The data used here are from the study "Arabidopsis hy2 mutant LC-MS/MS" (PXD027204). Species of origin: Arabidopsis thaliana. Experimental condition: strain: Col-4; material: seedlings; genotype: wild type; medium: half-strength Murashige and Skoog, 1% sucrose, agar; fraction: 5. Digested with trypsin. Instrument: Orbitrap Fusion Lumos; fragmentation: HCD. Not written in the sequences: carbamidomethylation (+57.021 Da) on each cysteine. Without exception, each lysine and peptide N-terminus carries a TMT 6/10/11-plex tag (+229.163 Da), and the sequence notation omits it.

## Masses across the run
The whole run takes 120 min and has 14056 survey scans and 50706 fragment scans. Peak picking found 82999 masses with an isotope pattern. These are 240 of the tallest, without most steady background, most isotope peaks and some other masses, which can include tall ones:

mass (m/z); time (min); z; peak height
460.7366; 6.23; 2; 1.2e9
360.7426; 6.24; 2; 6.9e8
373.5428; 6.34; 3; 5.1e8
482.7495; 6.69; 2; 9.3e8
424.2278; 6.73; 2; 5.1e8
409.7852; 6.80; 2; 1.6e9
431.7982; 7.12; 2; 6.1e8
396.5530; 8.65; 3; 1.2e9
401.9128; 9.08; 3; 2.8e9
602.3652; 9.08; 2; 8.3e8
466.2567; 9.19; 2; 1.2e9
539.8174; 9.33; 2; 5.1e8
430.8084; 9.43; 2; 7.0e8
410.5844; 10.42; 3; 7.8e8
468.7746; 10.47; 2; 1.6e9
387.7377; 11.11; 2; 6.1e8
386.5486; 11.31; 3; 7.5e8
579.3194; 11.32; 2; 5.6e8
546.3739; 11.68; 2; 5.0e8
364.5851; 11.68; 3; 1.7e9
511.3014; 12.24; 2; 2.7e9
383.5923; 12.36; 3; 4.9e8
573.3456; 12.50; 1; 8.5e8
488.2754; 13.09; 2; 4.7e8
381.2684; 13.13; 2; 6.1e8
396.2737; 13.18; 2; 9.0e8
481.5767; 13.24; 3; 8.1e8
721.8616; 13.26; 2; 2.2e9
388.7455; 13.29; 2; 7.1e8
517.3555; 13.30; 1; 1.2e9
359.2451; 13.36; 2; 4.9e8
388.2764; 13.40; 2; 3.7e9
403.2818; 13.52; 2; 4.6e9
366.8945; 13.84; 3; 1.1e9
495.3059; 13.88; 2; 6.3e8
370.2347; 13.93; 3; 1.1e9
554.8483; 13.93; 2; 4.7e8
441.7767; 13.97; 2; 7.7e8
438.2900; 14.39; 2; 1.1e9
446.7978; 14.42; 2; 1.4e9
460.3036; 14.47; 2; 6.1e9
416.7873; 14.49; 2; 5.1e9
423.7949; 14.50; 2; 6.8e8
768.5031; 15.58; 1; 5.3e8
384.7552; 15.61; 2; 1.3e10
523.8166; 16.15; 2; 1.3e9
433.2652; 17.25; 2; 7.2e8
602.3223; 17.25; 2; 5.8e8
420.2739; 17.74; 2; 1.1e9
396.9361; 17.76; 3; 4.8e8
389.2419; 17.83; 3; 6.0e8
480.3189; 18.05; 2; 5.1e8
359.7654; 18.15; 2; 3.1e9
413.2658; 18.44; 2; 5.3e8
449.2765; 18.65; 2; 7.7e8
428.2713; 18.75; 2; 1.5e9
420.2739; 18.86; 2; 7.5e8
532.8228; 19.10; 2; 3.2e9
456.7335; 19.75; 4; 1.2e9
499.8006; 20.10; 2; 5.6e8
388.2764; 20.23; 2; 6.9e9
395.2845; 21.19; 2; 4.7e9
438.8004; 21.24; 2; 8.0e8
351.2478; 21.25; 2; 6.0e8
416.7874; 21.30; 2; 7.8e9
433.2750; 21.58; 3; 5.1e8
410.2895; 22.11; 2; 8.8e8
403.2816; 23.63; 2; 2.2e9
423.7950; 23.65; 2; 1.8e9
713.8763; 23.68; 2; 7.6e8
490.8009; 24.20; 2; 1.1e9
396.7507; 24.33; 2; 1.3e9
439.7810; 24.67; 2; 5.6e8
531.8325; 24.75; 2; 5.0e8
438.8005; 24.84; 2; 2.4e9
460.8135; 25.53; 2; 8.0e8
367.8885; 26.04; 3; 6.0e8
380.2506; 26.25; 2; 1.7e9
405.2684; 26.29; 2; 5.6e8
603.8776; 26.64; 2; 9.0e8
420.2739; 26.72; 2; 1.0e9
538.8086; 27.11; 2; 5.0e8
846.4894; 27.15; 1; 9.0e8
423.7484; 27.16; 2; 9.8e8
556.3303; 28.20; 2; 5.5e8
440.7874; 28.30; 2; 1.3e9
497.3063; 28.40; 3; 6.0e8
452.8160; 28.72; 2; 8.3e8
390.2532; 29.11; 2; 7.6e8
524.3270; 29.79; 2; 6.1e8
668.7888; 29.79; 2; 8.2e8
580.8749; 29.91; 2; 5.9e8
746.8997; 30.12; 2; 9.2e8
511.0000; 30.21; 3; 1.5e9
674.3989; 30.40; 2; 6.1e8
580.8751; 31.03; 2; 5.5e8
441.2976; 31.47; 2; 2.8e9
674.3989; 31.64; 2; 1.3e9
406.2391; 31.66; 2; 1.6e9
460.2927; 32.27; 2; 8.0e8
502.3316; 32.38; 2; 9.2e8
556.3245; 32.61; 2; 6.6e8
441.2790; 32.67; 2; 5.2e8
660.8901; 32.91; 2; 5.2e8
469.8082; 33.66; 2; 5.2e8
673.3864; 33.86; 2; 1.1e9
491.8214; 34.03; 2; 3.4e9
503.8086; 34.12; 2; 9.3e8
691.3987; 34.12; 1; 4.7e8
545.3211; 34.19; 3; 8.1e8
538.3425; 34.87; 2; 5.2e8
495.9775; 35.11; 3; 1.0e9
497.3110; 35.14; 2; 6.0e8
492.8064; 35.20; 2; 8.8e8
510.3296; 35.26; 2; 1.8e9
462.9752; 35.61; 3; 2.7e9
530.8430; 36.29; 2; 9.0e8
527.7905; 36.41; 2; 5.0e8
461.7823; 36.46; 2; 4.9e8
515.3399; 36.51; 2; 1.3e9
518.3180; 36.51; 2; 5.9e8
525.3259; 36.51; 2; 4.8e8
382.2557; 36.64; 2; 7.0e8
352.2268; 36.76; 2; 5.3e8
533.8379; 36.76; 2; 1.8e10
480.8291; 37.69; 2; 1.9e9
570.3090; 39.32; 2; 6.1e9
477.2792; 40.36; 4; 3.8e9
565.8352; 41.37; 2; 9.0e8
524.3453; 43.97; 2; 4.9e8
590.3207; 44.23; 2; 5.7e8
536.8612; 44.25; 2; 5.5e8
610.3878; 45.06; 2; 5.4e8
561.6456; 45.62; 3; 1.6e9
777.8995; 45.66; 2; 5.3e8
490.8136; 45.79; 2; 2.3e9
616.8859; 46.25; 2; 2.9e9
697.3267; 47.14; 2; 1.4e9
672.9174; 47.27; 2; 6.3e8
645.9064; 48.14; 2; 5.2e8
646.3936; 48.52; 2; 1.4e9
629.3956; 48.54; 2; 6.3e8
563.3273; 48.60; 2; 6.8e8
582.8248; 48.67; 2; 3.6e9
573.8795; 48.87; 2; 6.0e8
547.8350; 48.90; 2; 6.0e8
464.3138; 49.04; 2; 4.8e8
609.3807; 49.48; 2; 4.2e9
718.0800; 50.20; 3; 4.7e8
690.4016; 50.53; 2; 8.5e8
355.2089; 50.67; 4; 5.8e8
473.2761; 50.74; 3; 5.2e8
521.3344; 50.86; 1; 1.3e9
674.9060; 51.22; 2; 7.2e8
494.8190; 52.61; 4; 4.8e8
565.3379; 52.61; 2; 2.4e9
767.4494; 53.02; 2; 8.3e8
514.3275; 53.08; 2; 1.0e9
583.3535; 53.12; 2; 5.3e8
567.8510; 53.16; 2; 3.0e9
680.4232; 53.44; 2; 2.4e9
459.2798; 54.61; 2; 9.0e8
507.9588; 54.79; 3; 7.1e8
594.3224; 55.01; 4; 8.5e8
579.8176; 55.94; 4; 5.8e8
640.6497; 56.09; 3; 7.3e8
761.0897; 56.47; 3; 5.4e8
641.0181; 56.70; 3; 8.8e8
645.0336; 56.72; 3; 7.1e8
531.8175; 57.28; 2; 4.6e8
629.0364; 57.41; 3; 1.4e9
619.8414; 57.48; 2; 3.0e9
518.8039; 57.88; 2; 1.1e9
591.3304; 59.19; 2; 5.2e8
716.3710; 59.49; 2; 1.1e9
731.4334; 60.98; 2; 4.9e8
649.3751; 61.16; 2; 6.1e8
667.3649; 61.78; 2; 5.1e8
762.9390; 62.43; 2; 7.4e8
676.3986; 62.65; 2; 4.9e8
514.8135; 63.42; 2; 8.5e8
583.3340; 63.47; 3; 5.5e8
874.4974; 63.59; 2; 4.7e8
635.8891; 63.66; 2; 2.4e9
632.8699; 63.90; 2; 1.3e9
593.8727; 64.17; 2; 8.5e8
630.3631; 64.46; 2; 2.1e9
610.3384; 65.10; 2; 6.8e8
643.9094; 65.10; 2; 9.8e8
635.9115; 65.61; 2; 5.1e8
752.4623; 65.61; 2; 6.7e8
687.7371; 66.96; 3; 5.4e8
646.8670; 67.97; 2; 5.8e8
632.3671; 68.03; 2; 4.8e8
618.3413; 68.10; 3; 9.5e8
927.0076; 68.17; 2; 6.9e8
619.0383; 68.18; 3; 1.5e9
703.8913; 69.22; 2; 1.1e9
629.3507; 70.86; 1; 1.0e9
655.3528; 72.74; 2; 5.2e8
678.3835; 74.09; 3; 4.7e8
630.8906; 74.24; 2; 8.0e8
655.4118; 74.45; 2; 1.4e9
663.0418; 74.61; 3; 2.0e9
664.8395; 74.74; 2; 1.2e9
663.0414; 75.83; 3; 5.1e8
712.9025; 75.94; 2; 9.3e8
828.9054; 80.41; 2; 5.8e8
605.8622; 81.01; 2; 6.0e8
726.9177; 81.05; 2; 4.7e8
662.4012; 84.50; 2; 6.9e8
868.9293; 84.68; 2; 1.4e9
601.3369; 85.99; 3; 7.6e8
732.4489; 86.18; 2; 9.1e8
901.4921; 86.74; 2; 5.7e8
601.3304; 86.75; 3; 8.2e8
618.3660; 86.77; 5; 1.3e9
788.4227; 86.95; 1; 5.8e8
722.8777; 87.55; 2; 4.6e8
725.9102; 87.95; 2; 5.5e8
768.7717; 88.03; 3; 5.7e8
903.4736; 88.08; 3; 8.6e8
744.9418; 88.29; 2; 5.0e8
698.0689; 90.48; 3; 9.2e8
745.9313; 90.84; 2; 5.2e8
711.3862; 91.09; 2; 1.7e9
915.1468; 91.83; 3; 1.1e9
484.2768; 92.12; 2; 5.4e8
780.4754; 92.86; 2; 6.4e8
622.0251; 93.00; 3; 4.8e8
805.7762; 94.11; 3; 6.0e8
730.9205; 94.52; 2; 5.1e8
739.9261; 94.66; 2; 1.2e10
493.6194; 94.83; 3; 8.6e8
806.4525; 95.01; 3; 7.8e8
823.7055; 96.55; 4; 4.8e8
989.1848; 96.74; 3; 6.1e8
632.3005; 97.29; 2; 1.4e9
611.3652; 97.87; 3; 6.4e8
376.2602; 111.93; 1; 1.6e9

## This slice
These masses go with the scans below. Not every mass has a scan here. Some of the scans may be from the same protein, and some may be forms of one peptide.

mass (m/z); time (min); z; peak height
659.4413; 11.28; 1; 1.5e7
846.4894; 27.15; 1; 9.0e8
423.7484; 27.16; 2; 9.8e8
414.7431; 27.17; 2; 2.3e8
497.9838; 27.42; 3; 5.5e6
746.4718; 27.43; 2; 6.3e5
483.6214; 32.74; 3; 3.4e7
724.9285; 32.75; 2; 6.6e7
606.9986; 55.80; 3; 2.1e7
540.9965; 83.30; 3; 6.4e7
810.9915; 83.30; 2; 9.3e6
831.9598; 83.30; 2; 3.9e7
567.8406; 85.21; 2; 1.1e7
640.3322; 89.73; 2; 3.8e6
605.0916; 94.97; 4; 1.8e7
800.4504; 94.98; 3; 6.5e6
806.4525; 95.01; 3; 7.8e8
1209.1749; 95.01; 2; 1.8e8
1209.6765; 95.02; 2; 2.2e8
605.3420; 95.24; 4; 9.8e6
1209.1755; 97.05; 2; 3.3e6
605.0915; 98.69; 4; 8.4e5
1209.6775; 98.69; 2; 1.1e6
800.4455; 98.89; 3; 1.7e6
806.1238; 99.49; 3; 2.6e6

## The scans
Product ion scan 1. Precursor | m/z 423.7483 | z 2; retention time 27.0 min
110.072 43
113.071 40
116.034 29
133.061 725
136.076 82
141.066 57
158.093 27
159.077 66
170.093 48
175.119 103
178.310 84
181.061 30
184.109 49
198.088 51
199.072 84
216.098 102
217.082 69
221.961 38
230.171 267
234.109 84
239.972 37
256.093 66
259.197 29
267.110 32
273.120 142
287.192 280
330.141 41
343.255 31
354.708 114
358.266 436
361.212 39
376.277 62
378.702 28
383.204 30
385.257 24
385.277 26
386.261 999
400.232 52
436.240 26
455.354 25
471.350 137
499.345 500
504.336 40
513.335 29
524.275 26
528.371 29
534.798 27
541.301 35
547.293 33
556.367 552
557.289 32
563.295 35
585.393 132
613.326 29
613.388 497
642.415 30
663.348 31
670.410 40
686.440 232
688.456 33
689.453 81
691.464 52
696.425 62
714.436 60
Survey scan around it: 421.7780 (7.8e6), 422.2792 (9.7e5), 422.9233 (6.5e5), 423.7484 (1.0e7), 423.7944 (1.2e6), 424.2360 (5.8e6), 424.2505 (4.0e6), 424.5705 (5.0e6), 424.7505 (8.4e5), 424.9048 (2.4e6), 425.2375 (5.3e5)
Annotated peaks:
ion	m/z
y1	133.061
y2	234.109
b1	287.192
b2	386.261
b3	499.345
b4	556.367
b5	613.388
b6	714.436
y1-NH3	116.034
y2-H2O	216.098
y2-NH3	217.082
y3-H2O	273.120
y4-H2O	330.141
b6-H2O	696.425
a1	259.197
a2	358.266
a3	471.350
a4	528.371
a5	585.393
a6	686.440
int. GT-H2O	141.066
int. GT	159.077
cleaved tag	230.171
Interpretation: GVLGGTN 95%
From: Germin-like protein subfamily 3 member 3 (GER3, P94072)

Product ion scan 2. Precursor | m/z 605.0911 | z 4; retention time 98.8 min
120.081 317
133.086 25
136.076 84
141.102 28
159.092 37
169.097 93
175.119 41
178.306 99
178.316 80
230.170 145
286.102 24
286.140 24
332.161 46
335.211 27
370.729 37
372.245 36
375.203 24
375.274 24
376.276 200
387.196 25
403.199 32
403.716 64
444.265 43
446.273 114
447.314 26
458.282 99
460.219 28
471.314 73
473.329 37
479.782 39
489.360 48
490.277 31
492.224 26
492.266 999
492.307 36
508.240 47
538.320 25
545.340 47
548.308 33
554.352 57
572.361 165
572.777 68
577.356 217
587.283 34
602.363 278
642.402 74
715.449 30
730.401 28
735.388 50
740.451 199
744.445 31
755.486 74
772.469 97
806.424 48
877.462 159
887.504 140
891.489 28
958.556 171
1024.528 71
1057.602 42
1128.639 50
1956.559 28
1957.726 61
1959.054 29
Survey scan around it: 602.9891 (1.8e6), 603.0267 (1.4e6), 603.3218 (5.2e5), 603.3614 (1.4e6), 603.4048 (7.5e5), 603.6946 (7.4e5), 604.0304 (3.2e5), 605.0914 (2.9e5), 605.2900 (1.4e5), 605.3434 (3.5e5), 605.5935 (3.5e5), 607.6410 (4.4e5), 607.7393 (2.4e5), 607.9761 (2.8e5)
Annotated peaks:
ion	m/z
y1	175.119
y4	446.273
y5	545.340
y6	602.363
y7	715.449
y8	772.469
y11	1057.602
y12	1128.639
y15++	730.401
b2	372.245
b3	471.314
b4	572.361
b6	740.451
b8	958.556
b4-H2O	554.352
int. GIN[+0.9840]	286.140
int. PAY	332.161
int. APAY	403.199
int. PAYAG	460.219
imm. F	120.081
imm. Y	136.076
cleaved tag	230.170
Interpretation: AAVTPAFAPAYAGIN[+0.9840]GLGVSLAR 95%
From: Germin-like protein subfamily 3 member 3 (GER3, P94072)

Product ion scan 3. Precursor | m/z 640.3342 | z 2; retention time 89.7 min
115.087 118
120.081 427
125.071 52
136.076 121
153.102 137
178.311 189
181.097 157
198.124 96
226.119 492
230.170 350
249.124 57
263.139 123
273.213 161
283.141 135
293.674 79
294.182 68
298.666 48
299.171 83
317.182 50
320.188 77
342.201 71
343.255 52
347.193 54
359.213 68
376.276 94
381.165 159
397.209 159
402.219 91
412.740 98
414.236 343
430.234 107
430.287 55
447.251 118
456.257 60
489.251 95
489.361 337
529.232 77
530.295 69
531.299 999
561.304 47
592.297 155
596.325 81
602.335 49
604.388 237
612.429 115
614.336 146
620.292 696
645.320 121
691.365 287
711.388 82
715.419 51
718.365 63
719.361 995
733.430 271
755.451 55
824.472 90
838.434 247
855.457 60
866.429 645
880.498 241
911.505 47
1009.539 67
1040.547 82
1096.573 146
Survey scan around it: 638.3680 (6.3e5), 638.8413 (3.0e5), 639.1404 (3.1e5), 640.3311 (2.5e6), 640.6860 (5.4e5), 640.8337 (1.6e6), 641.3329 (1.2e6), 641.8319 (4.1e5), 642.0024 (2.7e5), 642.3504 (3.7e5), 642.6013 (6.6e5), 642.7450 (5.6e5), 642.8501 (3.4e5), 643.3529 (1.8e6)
Annotated peaks:
ion	m/z
y3	317.182
y4	414.236
y5	561.304
b2	402.219
b3	489.251
b4	620.292
b5	719.361
b6	866.429
y3-H2O	299.171
y4-NH3	397.209
a4	592.297
a5	691.365
a6	838.434
int. PQG	283.141
imm. F	120.081
cleaved tag	230.170
Interpretation: GDSMVFPQGL 99%
From: Germin-like protein subfamily 3 member 3 (GER3, P94072)

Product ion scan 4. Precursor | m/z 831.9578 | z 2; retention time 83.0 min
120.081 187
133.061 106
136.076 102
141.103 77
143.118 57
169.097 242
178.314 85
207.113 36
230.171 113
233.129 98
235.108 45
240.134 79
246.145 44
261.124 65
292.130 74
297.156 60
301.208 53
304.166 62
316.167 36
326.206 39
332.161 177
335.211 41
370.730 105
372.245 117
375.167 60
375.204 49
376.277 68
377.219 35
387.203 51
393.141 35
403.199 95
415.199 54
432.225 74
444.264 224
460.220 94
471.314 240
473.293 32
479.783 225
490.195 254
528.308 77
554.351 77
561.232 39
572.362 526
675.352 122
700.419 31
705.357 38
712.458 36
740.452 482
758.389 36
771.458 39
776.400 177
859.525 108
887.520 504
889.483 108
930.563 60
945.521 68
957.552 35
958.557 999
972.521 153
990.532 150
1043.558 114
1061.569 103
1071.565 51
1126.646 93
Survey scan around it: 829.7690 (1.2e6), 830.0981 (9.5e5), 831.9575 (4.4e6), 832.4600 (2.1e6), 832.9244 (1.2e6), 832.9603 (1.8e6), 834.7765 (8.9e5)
Compared with scan 2, this peptide measures about 754.43 Da lighter. Recurring here: scan 2's b2, b3, b4, b6 and b8.
Annotated peaks:
ion	m/z
y1	133.061
y2	246.145
y7	705.357
y8	776.400
b1	301.208
b2	372.245
b3	471.314
b4	572.362
b6	740.452
b7	887.520
b8	958.557
b10	1126.646
b4-H2O	554.351
a6	712.458
a7	859.525
a8	930.563
int. PA-CO	141.103
int. PA	169.097
int. AY-CO	207.113
int. AY	235.108
int. APA	240.134
int. YAG	292.130
int. PAF	316.167
int. PAY	332.161
int. PAFA	387.203
int. APAY	403.199
int. PAYAG	460.220
imm. F	120.081
imm. Y	136.076
cleaved tag	230.171
Interpretation: AAVTPAFAPAYAGIN 99%
From: Germin-like protein subfamily 3 member 3 (GER3, P94072)

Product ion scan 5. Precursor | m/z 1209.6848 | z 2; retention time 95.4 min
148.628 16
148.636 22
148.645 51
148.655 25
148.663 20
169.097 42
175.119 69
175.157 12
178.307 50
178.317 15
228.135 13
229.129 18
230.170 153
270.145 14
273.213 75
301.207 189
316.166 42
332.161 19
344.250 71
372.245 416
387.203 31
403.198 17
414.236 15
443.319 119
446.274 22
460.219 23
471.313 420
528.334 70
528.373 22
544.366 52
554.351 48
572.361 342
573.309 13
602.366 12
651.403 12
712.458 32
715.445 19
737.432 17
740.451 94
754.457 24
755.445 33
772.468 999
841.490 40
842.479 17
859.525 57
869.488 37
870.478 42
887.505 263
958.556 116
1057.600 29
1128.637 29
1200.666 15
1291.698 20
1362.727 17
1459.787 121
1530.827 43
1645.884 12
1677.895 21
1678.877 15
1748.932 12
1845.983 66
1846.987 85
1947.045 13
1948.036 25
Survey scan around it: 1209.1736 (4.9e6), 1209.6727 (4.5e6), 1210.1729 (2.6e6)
Annotated peaks:
ion	m/z
y1	175.119
y4	446.274
y6	602.366
y7	715.445
y8	772.468
y11	1057.600
y12	1128.637
y13	1291.698
y14	1362.727
y15	1459.787
y17	1677.895
y18	1748.932
y19	1845.983
y20	1947.045
b1	301.207
b2	372.245
b3	471.313
b4	572.361
b6	740.451
b8	958.556
b15	1645.884
y2-NH3	229.129
y8-H2O	754.457
y8-NH3	755.445
y9-H2O	869.488
b4-H2O	554.351
b5-H2O	651.403
a1	273.213
a2	344.250
a3	443.319
a4	544.366
a6	712.458
precursor-NH3++	1200.666
int. PA	169.097
int. GLG	228.135
int. TPA	270.145
int. PAF	316.166
int. PAY	332.161
int. PAFA	387.203
int. APAY	403.198
int. PAYAG	460.219
cleaved tag	230.170
y19 iso1	1846.987
y20 iso1	1948.036
Interpretation: AAVTPAFAPAYAGIN[+0.9840]GLGVSLAR picked at isotope +1 90%
From: Germin-like protein subfamily 3 member 3 (GER3, P94072)

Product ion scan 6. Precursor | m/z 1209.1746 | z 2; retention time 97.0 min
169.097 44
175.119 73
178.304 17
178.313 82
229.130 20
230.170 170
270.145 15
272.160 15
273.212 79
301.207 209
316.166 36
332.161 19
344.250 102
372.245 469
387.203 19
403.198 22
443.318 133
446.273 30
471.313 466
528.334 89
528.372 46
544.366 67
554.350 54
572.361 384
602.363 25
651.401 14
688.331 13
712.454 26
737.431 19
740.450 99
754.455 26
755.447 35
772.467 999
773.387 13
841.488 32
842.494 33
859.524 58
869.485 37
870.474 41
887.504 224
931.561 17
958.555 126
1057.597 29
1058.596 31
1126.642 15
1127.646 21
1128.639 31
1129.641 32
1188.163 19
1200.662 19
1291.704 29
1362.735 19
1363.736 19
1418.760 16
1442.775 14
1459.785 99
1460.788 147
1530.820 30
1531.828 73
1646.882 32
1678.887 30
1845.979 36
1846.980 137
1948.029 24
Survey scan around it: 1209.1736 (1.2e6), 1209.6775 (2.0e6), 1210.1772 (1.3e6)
Same neutral mass as scan 2, at another charge, but 2 min earlier. Recurring here: scan 2's b6, b8, y1, y4, y6, y8, y11 and y12.
Annotated peaks:
ion	m/z
y1	175.119
y4	446.273
y6	602.363
y8	772.467
y11	1057.597
y12	1128.639
y13	1291.704
y14	1362.735
y15	1459.785
y16	1530.820
y19	1845.979
b1	301.207
b2	372.245
b3	471.313
b4	572.361
b6	740.450
b8	958.555
b10	1126.642
y2-NH3	229.130
y8-H2O	754.455
y8-NH3	755.447
y9-H2O	869.485
y9-NH3	870.474
y15-NH3	1442.775
b4-H2O	554.350
b5-H2O	651.401
a1	273.212
a2	344.250
a3	443.318
a4	544.366
a6	712.454
precursor-NH3++	1200.662
int. PA	169.097
int. TPA	270.145
int. AVT	272.160
int. PAF	316.166
int. PAY	332.161
int. PAFA	387.203
int. APAY	403.198
cleaved tag	230.170
y11 iso1	1058.596
b10 iso1	1127.646
y12 iso1	1129.641
y14 iso1	1363.736
y15 iso1	1460.788
Interpretation: AAVTPAFAPAYAGIN[+0.9840]GLGVSLAR 80%
From: Germin-like protein subfamily 3 member 3 (GER3, P94072), if the peptide is right

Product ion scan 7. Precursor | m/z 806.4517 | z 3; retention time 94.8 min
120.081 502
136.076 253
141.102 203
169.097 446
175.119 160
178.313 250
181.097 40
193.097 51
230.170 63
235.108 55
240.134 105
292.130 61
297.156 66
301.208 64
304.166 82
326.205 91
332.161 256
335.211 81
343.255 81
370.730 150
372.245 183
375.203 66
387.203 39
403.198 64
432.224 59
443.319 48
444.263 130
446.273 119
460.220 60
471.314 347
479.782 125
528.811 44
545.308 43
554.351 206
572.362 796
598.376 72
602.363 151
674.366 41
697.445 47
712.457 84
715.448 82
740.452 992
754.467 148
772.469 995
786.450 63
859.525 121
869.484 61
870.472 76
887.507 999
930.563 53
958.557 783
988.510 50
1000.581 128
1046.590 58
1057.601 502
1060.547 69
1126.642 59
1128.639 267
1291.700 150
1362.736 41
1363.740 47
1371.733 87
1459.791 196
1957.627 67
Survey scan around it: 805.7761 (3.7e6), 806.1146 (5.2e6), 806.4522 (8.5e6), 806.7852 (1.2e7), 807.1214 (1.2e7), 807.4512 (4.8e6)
The same neutral mass as scan 2, in a different charge state, but 4 min earlier. Shared peaks include scan 2's b8, y1, y4, y6, y7, y8, y11 and y12.
Annotated peaks:
ion	m/z
y1	175.119
y4	446.273
y6	602.363
y7	715.448
y8	772.469
y10	1000.581
y11	1057.601
y12	1128.639
y13	1291.700
y14	1362.736
y15	1459.791
b1	301.208
b2	372.245
b3	471.314
b4	572.362
b6	740.452
b8	958.557
b10	1126.642
y9-H2O	869.484
y9-NH3	870.472
b4-H2O	554.351
a3	443.319
a6	712.457
a8	930.563
int. PA-CO	141.102
int. PA	169.097
int. AY	235.108
int. APA	240.134
int. YAG	292.130
int. PAY	332.161
int. PAFA	387.203
int. APAY	403.198
int. PAYAG	460.220
imm. F	120.081
imm. Y	136.076
cleaved tag	230.170
y14 iso1	1363.740
Interpretation: AAVTPAFAPAYAGIN[+0.9840]GLGVSLAR 98%
From: Germin-like protein subfamily 3 member 3 (GER3, P94072)

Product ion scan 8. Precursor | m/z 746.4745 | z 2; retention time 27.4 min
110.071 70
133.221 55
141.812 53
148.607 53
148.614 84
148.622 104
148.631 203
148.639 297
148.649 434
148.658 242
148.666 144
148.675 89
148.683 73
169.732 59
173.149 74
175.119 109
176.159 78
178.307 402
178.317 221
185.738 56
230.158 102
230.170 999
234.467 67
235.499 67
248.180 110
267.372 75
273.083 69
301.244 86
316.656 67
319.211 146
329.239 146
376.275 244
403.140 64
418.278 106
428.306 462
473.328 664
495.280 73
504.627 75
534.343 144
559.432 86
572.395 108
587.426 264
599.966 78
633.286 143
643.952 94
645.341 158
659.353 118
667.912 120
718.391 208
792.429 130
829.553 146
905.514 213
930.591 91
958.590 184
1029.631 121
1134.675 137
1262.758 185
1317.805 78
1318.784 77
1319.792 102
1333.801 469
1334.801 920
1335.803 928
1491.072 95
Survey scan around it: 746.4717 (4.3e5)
Annotated peaks:
ion	m/z
y1	376.275
y3	534.343
y5	792.429
y6	905.514
b1	587.426
b3	829.553
b4	958.590
b5	1029.631
a1	559.432
cleaved tag	230.170
Interpretation: KIEEASK 90%
From: Rho-N domain-containing protein 1, chloroplastic (RHON1, Q94K75) (or a close relative)

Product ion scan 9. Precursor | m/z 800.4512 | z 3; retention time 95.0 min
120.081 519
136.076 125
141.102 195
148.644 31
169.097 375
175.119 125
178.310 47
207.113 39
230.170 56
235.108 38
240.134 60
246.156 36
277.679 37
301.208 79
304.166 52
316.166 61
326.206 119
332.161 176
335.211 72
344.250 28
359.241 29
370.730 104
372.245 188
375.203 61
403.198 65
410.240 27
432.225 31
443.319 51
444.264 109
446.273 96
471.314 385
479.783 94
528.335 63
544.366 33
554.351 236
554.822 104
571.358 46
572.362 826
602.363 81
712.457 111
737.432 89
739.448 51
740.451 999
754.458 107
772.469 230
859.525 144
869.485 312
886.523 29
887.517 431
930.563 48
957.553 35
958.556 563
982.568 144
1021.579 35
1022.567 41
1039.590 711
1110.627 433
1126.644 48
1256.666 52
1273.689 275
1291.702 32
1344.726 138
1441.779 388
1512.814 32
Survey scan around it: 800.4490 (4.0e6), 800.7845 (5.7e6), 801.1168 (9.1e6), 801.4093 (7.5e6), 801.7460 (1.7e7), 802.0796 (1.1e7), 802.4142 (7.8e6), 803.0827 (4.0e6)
Relative to scan 7, this peptide measures about 18.00 Da lighter. Recurring here: that scan's b4, b6, b8, b10, y1, y4, y6 and y8. Moved by the same mass: that scan's y10 to 982.568, y11 to 1039.590, y12 to 1110.627, y13 to 1273.689, y14 to 1344.726.
Annotated peaks:
ion	m/z
y1	175.119
y2	246.156
y3	359.241
y4	446.273
y6	602.363
y8	772.469
y9	869.485
y10	982.568
y11	1039.590
y12	1110.627
y13	1273.689
y14	1344.726
y15	1441.779
y16	1512.814
b1	301.208
b2	372.245
b3	471.314
b4	572.362
b6	740.451
b7	887.517
b8	958.556
b10	1126.644
y8-H2O	754.458
y11-H2O	1021.579
y11-NH3	1022.567
y13-NH3	1256.666
b4-H2O	554.351
a2	344.250
a3	443.319
a4	544.366
a6	712.457
a7	859.525
a8	930.563
int. PA-CO	141.102
int. PA	169.097
int. AY-CO	207.113
int. AY	235.108
int. APA	240.134
int. PAF	316.166
int. PAY	332.161
int. APAY	403.198
imm. F	120.081
imm. Y	136.076
cleaved tag	230.170
Interpretation: AAVTPAFAPAYAGIN[-17.0265]GLGVSLAR 70%
From: Germin-like protein subfamily 3 member 3 (GER3, P94072), if the peptide is right

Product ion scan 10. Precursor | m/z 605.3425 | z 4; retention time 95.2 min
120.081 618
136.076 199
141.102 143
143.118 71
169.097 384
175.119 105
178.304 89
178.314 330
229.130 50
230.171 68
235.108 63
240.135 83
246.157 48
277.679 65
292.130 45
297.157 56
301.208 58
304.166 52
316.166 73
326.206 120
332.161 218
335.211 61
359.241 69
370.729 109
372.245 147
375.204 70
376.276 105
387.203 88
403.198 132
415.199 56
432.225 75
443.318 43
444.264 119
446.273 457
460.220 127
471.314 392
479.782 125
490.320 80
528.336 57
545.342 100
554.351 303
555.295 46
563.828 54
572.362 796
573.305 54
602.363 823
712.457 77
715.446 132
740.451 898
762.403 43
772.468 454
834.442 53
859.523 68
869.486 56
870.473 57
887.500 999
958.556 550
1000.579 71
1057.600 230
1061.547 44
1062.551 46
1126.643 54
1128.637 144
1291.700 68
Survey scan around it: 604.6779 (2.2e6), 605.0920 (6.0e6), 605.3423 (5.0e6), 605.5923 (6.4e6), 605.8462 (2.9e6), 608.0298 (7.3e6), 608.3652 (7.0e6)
Annotated peaks:
ion	m/z
y1	175.119
y2	246.157
y3	359.241
y4	446.273
y5	545.342
y6	602.363
y7	715.446
y8	772.468
y9	887.500
y10	1000.579
y11	1057.600
y12	1128.637
y13	1291.700
b1	301.208
b2	372.245
b3	471.314
b4	572.362
b6	740.451
b8	958.556
b10	1126.643
y2-NH3	229.130
y9-H2O	869.486
y9-NH3	870.473
b4-H2O	554.351
a3	443.318
a6	712.457
int. PA-CO	141.102
int. PA	169.097
int. AY	235.108
int. APA	240.135
int. YAG	292.130
int. PAF	316.166
int. PAY	332.161
int. PAFA	387.203
int. APAY	403.198
int. PAYAG	460.220
int. PAFAPA	555.295
int. PAYAGI	573.305
imm. F	120.081
imm. Y	136.076
cleaved tag	230.171
Interpretation: AAVTPAFAPAYAGIN[+0.9840]GLGVSLAR picked at isotope +1 90%
From: Germin-like protein subfamily 3 member 3 (GER3, P94072)

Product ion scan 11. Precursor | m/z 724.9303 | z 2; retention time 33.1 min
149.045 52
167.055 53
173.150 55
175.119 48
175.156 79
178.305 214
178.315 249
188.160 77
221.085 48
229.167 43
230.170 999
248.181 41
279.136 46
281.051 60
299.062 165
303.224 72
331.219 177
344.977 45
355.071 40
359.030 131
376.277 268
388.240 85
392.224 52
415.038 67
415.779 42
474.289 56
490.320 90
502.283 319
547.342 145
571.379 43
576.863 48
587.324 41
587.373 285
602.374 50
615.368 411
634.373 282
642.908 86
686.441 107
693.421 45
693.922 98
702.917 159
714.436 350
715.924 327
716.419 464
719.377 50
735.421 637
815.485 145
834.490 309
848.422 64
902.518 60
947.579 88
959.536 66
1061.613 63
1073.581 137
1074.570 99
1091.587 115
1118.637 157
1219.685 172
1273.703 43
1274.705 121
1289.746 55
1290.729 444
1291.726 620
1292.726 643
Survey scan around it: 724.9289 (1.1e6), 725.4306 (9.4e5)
Annotated peaks:
ion	m/z
y1	376.277
y2	490.320
y3	547.342
y4	634.373
y5	735.421
y6	834.490
y7	947.579
y7++	474.289
y8	1061.613
y9	1118.637
b1	331.219
b2	388.240
b3	502.283
b4	615.368
b5	714.436
b6	815.485
b7	902.518
b8	959.536
b9	1073.581
a1	303.224
a4	587.373
a5	686.441
precursor-H2O++	715.924
precursor-NH3++	716.419
cleaved tag	230.170
Interpretation: TGNLVTSGNK 99%
From: Rho-N domain-containing protein 1, chloroplastic (RHON1, Q94K75)

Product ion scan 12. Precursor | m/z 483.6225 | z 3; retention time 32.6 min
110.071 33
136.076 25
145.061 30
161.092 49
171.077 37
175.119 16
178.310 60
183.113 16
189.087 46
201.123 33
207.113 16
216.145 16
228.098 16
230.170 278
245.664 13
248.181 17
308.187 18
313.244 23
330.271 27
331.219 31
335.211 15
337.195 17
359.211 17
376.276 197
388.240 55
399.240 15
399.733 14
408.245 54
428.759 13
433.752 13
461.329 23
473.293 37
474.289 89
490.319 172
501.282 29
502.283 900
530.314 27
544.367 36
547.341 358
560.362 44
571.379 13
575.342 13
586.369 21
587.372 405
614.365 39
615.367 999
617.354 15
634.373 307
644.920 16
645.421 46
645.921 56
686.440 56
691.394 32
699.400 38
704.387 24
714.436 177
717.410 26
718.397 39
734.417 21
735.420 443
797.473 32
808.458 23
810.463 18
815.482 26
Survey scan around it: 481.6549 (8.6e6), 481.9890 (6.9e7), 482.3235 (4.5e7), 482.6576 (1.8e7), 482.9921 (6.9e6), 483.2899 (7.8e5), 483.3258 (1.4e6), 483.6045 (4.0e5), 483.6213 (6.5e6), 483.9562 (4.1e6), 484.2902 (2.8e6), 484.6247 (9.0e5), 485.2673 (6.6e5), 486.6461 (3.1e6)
Same neutral mass as scan 11, in a different charge state. Shared peaks include that scan's b5, b6, y1, y2, y3, y4, y5 and y7++.
Annotated peaks:
ion	m/z
y1	376.276
y2	490.319
y2++	245.664
y3	547.341
y4	634.373
y5	735.420
y7++	474.289
b1	331.219
b2	388.240
b3	502.283
b4	615.367
b5	714.436
b6	815.482
y2-NH3	473.293
y3-NH3	530.314
y5-H2O	717.410
y5-NH3	718.397
y5-H2O++	359.211
b6-H2O	797.473
a4	587.372
a5	686.440
int. SG	145.061
int. TS-CO	161.092
int. TS-H2O	171.077
int. VT-H2O	183.113
int. TS	189.087
int. VT	201.123
cleaved tag	230.170
Interpretation: TGNLVTSGNK 99%
From: Rho-N domain-containing protein 1, chloroplastic (RHON1, Q94K75)

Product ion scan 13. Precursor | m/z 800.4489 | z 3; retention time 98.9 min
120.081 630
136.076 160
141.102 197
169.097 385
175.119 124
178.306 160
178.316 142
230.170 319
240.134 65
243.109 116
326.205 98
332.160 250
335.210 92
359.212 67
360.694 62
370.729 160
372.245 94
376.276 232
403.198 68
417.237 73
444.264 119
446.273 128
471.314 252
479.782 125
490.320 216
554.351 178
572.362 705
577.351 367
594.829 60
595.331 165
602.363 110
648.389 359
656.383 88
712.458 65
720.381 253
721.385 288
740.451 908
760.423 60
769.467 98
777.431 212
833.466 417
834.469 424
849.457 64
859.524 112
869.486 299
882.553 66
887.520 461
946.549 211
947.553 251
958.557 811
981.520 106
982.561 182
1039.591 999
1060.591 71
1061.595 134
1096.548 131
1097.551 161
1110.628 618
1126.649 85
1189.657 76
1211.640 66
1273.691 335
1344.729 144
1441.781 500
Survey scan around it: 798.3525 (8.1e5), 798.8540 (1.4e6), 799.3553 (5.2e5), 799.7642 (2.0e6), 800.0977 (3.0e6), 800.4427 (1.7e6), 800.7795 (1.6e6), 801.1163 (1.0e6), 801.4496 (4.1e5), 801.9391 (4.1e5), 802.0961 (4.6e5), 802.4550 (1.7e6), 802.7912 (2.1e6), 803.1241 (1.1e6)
Relative to scan 7, this peptide measures about 18.01 Da lighter. The peaks in common include that scan's b3, b4, b6, b8, b10, y1, y4 and y6. Moved by the same mass: scan 7's y10 to 982.561, y11 to 1039.591, y12 to 1110.628, y13 to 1273.691, y14 to 1344.729.
Annotated peaks:
ion	m/z
y1	175.119
y4	446.273
y6	602.363
y9	869.486
y10	982.561
y11	1039.591
y12	1110.628
y13	1273.691
y14	1344.729
y15	1441.781
b2	372.245
b3	471.314
b4	572.362
b6	740.451
b7	887.520
b8	958.557
b10	1126.649
b4-H2O	554.351
a6	712.458
a7	859.524
int. PA-CO	141.102
int. PA	169.097
int. APA	240.134
int. PAY	332.160
int. APAY	403.198
imm. F	120.081
imm. Y	136.076
cleaved tag	230.170
Interpretation: AAVTPAFAPAYAGIN[-17.0265]GLGVSLAR 70%
From: Germin-like protein subfamily 3 member 3 (GER3, P94072), if the peptide is right

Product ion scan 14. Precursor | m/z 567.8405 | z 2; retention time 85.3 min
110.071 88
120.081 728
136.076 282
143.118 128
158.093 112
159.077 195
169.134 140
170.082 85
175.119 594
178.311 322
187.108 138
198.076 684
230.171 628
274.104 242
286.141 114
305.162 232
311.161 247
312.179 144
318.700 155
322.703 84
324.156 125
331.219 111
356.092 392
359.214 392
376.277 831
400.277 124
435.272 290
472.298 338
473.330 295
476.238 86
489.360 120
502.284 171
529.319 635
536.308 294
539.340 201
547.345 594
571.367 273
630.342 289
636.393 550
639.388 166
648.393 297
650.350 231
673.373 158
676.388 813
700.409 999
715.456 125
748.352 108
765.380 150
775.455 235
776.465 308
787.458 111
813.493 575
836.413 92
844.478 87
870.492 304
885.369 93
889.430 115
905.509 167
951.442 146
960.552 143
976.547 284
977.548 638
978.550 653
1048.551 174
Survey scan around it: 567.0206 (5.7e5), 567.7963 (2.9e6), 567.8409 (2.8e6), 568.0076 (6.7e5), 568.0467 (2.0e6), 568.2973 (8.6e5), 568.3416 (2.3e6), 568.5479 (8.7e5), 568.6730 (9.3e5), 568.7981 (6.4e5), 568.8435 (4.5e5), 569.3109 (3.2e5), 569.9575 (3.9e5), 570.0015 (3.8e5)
Annotated peaks:
ion	m/z
y1	175.119
y3	435.272
y6	776.465
b1	359.214
b2	472.298
b3	571.367
b4	700.409
b5	813.493
y1-NH3	158.093
y2-NH3	305.162
a1	331.219
imm. F	120.081
cleaved tag	230.171
Interpretation: EIVELFR 90% or ELVELFR 5%
I/L variants: identical fragment masses.
From: Rho-N domain-containing protein 1, chloroplastic (RHON1, Q94K75) (or a close relative)

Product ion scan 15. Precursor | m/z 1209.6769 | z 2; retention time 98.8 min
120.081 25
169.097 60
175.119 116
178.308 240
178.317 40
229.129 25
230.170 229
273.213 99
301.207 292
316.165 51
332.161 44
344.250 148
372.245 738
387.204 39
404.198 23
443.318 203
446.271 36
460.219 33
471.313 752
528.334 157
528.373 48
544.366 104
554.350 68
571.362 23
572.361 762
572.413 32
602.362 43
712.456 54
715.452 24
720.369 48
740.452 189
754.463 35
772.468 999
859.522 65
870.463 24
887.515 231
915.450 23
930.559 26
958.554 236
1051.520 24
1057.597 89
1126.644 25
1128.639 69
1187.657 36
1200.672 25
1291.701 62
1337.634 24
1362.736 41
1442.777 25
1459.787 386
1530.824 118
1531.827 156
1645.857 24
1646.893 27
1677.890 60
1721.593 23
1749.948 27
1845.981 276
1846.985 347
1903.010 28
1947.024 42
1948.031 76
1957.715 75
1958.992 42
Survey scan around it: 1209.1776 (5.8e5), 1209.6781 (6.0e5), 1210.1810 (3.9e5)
Annotated peaks:
ion	m/z
y1	175.119
y4	446.271
y6	602.362
y7	715.452
y8	772.468
y11	1057.597
y12	1128.639
y13	1291.701
y14	1362.736
y15	1459.787
y17	1677.890
y19	1845.981
y20	1947.024
b1	301.207
b2	372.245
b3	471.313
b4	572.361
b6	740.452
b7	887.515
b8	958.554
b10	1126.644
y2-NH3	229.129
y8-H2O	754.463
y9-NH3	870.463
y15-NH3	1442.777
b4-H2O	554.350
a1	273.213
a2	344.250
a3	443.318
a4	544.366
a6	712.456
a7	859.522
a8	930.559
precursor-NH3++	1200.672
int. PA	169.097
int. PAF	316.165
int. PAY	332.161
int. PAFA	387.204
int. PAYAG	460.219
imm. F	120.081
cleaved tag	230.170
y19 iso1	1846.985
y20 iso1	1948.031
Interpretation: AAVTPAFAPAYAGIN[+0.9840]GLGVSLAR picked at isotope +1 90%
From: Germin-like protein subfamily 3 member 3 (GER3, P94072)

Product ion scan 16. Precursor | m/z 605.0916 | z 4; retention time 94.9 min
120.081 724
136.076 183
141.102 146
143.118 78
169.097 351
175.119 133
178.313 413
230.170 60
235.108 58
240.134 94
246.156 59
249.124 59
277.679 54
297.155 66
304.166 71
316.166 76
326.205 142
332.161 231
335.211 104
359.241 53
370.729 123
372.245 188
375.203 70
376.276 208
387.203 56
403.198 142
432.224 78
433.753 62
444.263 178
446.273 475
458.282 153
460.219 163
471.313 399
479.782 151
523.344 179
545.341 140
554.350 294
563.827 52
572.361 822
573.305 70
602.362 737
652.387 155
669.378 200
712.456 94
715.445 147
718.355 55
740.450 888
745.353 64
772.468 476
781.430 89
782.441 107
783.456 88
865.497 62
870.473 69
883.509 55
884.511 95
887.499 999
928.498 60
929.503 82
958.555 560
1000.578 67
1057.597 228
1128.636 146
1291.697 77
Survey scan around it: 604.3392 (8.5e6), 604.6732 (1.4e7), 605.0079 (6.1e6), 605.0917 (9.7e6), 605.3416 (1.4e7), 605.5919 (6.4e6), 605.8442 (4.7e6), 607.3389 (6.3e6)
Same precursor as scan 2, but 4 min earlier. Recurring here: that scan's y1, y4, y5, y6, y7, y8, y11 and y12.
Annotated peaks:
ion	m/z
y1	175.119
y2	246.156
y3	359.241
y4	446.273
y5	545.341
y6	602.362
y7	715.445
y8	772.468
y9	887.499
y10	1000.578
y11	1057.597
y12	1128.636
y13	1291.697
b2	372.245
b3	471.313
b4	572.361
b6	740.450
b8	958.555
y9-NH3	870.473
b4-H2O	554.350
a6	712.456
int. PA-CO	141.102
int. PA	169.097
int. AY	235.108
int. APA	240.134
int. PAF	316.166
int. PAY	332.161
int. PAFA	387.203
int. APAY	403.198
int. PAYAG	460.219
int. PAYAGI	573.305
imm. F	120.081
imm. Y	136.076
cleaved tag	230.170
Interpretation: AAVTPAFAPAYAGIN[+0.9840]GLGVSLAR 99%
From: Germin-like protein subfamily 3 member 3 (GER3, P94072)

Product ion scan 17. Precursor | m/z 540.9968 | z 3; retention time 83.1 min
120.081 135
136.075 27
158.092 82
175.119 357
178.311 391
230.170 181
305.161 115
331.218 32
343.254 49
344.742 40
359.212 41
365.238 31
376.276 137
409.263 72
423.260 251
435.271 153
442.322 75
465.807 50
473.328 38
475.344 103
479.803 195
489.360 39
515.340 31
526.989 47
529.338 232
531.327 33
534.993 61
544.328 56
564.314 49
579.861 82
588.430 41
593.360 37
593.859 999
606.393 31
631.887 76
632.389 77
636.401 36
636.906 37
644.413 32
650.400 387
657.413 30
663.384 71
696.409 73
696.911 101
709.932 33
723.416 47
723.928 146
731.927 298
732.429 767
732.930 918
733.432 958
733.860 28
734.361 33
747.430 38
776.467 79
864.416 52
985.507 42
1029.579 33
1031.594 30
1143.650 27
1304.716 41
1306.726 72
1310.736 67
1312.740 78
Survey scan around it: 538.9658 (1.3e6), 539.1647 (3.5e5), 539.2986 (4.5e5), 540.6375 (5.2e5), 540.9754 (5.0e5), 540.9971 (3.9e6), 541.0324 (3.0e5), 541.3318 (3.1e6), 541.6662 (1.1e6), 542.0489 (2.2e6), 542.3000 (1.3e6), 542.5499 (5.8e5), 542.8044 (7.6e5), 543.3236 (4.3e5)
Against scan 14, the neutral mass is about 486.30 Da heavier. The peaks in common include scan 14's b1, y1, y3 and y6.
Annotated peaks:
ion	m/z
y1	175.119
y3	435.271
y4	564.314
y5	663.384
y6	776.467
y8++	631.887
b1	359.212
b3++	423.260
b4++	479.803
b5++	529.338
b6++	593.859
b7++	650.400
b8++	723.928
y1-NH3	158.092
y2-NH3	305.161
a1	331.218
precursor-H2O+++	534.993
imm. F	120.081
cleaved tag	230.170
y8++ iso1	632.389
Interpretation: EKEIVELFR 99%
From: Rho-N domain-containing protein 1, chloroplastic (RHON1, Q94K75)

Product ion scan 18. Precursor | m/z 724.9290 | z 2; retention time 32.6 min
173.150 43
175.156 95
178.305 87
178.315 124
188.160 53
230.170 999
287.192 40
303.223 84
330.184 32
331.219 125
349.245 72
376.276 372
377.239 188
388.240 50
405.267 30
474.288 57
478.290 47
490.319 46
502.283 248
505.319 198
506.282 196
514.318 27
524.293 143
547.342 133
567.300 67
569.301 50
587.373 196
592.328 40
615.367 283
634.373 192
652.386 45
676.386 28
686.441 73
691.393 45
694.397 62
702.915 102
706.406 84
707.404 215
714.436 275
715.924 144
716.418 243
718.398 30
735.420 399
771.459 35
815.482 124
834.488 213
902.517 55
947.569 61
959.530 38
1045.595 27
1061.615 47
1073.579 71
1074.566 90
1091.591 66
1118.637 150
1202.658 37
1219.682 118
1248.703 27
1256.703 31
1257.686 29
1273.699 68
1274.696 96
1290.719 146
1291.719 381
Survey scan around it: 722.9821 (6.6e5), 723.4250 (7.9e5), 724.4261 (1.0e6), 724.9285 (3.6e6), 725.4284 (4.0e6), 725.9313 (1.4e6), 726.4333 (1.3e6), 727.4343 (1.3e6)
Same neutral mass as scan 12, in a different charge state and at about the same time. Recurring here: that scan's b5, b6, y1, y2, y3, y4, y5 and y7++.
Annotated peaks:
ion	m/z
y1	376.276
y2	490.319
y3	547.342
y4	634.373
y5	735.420
y6	834.488
y7	947.569
y7++	474.288
y8	1061.615
y9	1118.637
b1	331.219
b2	388.240
b3	502.283
b4	615.367
b5	714.436
b6	815.482
b7	902.517
b8	959.530
b9	1073.579
y5-NH3	718.398
a1	303.223
a4	587.373
a5	686.441
precursor-H2O++	715.924
precursor-NH3++	716.418
cleaved tag	230.170
Interpretation: TGNLVTSGNK 99%
From: Rho-N domain-containing protein 1, chloroplastic (RHON1, Q94K75)

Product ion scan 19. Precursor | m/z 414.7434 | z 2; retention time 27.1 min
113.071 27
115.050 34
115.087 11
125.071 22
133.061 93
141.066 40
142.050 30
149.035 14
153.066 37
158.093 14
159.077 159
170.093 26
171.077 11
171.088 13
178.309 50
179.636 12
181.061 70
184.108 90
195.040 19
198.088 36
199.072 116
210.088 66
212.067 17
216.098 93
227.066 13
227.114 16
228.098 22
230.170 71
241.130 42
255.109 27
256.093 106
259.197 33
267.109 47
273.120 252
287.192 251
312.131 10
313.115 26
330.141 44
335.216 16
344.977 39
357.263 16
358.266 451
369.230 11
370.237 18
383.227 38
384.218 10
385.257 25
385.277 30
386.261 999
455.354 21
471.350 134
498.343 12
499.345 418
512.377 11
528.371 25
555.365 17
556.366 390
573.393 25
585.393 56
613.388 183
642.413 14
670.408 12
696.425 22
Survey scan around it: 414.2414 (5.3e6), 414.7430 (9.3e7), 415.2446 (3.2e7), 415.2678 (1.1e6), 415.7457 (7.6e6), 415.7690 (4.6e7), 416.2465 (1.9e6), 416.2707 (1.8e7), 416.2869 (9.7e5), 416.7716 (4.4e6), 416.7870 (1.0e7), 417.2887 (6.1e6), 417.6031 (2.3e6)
Compared with scan 1, this peptide measures about 18.01 Da lighter. Shared peaks include scan 1's b1, b2, b3, b4, b5 and y1. Moved by the same mass: that scan's b6 to 696.425, y2 to 216.098.
Annotated peaks:
ion	m/z
y1	133.061
y2	216.098
y3	273.120
y4	330.141
b1	287.192
b2	386.261
b3	499.345
b4	556.366
b5	613.388
b6	696.425
y1-H2O	115.050
y2-H2O	198.088
y2-NH3	199.072
y3-H2O	255.109
y3-NH3	256.093
y4-H2O	312.131
y4-NH3	313.115
a1	259.197
a2	358.266
a3	471.350
a4	528.371
a5	585.393
int. GT[-18.0106]-CO	113.071
int. GT[-18.0106]	141.066
cleaved tag	230.170
Interpretation: GVLGGT[-18.0106]N 90%
From: Germin-like protein subfamily 3 member 3 (GER3, P94072)

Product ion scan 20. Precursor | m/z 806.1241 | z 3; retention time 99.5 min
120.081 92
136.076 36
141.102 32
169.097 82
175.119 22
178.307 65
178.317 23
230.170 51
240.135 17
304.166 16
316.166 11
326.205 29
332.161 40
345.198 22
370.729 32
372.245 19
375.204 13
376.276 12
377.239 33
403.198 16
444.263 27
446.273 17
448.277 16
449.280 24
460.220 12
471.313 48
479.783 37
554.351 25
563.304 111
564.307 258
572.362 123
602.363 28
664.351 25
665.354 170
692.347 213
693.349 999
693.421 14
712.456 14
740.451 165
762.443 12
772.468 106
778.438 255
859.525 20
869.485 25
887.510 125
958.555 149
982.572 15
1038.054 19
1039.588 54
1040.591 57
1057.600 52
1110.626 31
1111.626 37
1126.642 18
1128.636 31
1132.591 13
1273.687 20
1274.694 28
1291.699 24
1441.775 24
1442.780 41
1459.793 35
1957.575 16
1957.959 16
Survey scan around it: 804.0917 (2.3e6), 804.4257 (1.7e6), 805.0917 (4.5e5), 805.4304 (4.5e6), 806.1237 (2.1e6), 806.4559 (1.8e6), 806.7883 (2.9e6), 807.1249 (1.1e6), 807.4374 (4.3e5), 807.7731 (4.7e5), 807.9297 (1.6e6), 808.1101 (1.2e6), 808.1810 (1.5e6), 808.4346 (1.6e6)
Compared with scan 7, this peptide measures about 0.98 Da lighter. The peaks in common include scan 7's b4, b6, b8, b10, y1, y4, y6 and y8.
Annotated peaks:
ion	m/z
y1	175.119
y4	446.273
y6	602.363
y8	772.468
b2	372.245
b3	471.313
b4	572.362
b6	740.451
b8	958.555
b10	1126.642
y9-NH3	869.485
y10-NH3	982.572
y11-NH3	1039.588
y12-NH3	1110.626
y13-NH3	1273.687
y15-NH3	1441.775
b4-H2O	554.351
a6	712.456
int. APA	240.135
int. PAF	316.166
int. PAY	332.161
int. APAY	403.198
int. PAYAG	460.220
imm. F	120.081
imm. Y	136.076
cleaved tag	230.170
y11-NH3 iso1	1040.591
y12-NH3 iso1	1111.626
y13-NH3 iso1	1274.694
y15-NH3 iso1	1442.780
Interpretation: AAVTPAFAPAYAGINGLGVSLAR 99%
From: Germin-like protein subfamily 3 member 3 (GER3, P94072)

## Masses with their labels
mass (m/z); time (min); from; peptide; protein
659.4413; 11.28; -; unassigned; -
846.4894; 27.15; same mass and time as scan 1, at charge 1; GVLGGTN; GER3
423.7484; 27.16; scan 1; GVLGGTN; GER3
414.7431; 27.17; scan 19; GVLGGT[-18.0106]N; GER3
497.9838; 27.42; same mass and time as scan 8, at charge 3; KIEEASK; RHON1 (or a close relative)
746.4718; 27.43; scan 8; KIEEASK; RHON1 (or a close relative)
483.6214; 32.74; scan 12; TGNLVTSGNK; RHON1
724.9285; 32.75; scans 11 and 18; TGNLVTSGNK; RHON1
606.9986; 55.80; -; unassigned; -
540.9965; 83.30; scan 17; EKEIVELFR; RHON1
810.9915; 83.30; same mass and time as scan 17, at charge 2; EKEIVELFR; RHON1
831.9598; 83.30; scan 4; AAVTPAFAPAYAGIN; GER3
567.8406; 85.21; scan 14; EIVELFR; RHON1 (or a close relative)
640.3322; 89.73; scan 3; GDSMVFPQGL; GER3
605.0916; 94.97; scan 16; AAVTPAFAPAYAGIN[+0.9840]GLGVSLAR; GER3
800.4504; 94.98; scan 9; AAVTPAFAPAYAGIN[-17.0265]GLGVSLAR (uncertain); GER3, if the peptide is right
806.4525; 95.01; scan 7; AAVTPAFAPAYAGIN[+0.9840]GLGVSLAR; GER3
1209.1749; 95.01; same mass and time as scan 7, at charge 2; AAVTPAFAPAYAGIN[+0.9840]GLGVSLAR; GER3
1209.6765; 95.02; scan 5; AAVTPAFAPAYAGIN[+0.9840]GLGVSLAR picked at isotope +1; GER3
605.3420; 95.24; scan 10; AAVTPAFAPAYAGIN[+0.9840]GLGVSLAR picked at isotope +1; GER3
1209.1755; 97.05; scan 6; AAVTPAFAPAYAGIN[+0.9840]GLGVSLAR (uncertain); GER3, if the peptide is right
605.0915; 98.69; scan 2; AAVTPAFAPAYAGIN[+0.9840]GLGVSLAR; GER3
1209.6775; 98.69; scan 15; AAVTPAFAPAYAGIN[+0.9840]GLGVSLAR picked at isotope +1; GER3
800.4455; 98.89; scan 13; AAVTPAFAPAYAGIN[-17.0265]GLGVSLAR (uncertain); GER3, if the peptide is right
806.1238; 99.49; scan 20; AAVTPAFAPAYAGINGLGVSLAR; GER3

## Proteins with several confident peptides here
- Scans 1, 2, 3, 4, 5, 7, 10, 15, 16, 19 and 20: 4 peptides of Germin-like protein subfamily 3 member 3 (GER3, P94072). These scans cover residues 69-91, 138-147 and 205-211 of its 211 residues. Scans 6, 9 and 13 may belong here too.
- Scans 8, 11, 12, 14, 17 and 18: 4 peptides of Rho-N domain-containing protein 1, chloroplastic (RHON1, Q94K75). These scans cover residues 130-138, 156-162 and 210-219 of its 401 residues. 2 of the peptides could also come from a close relative.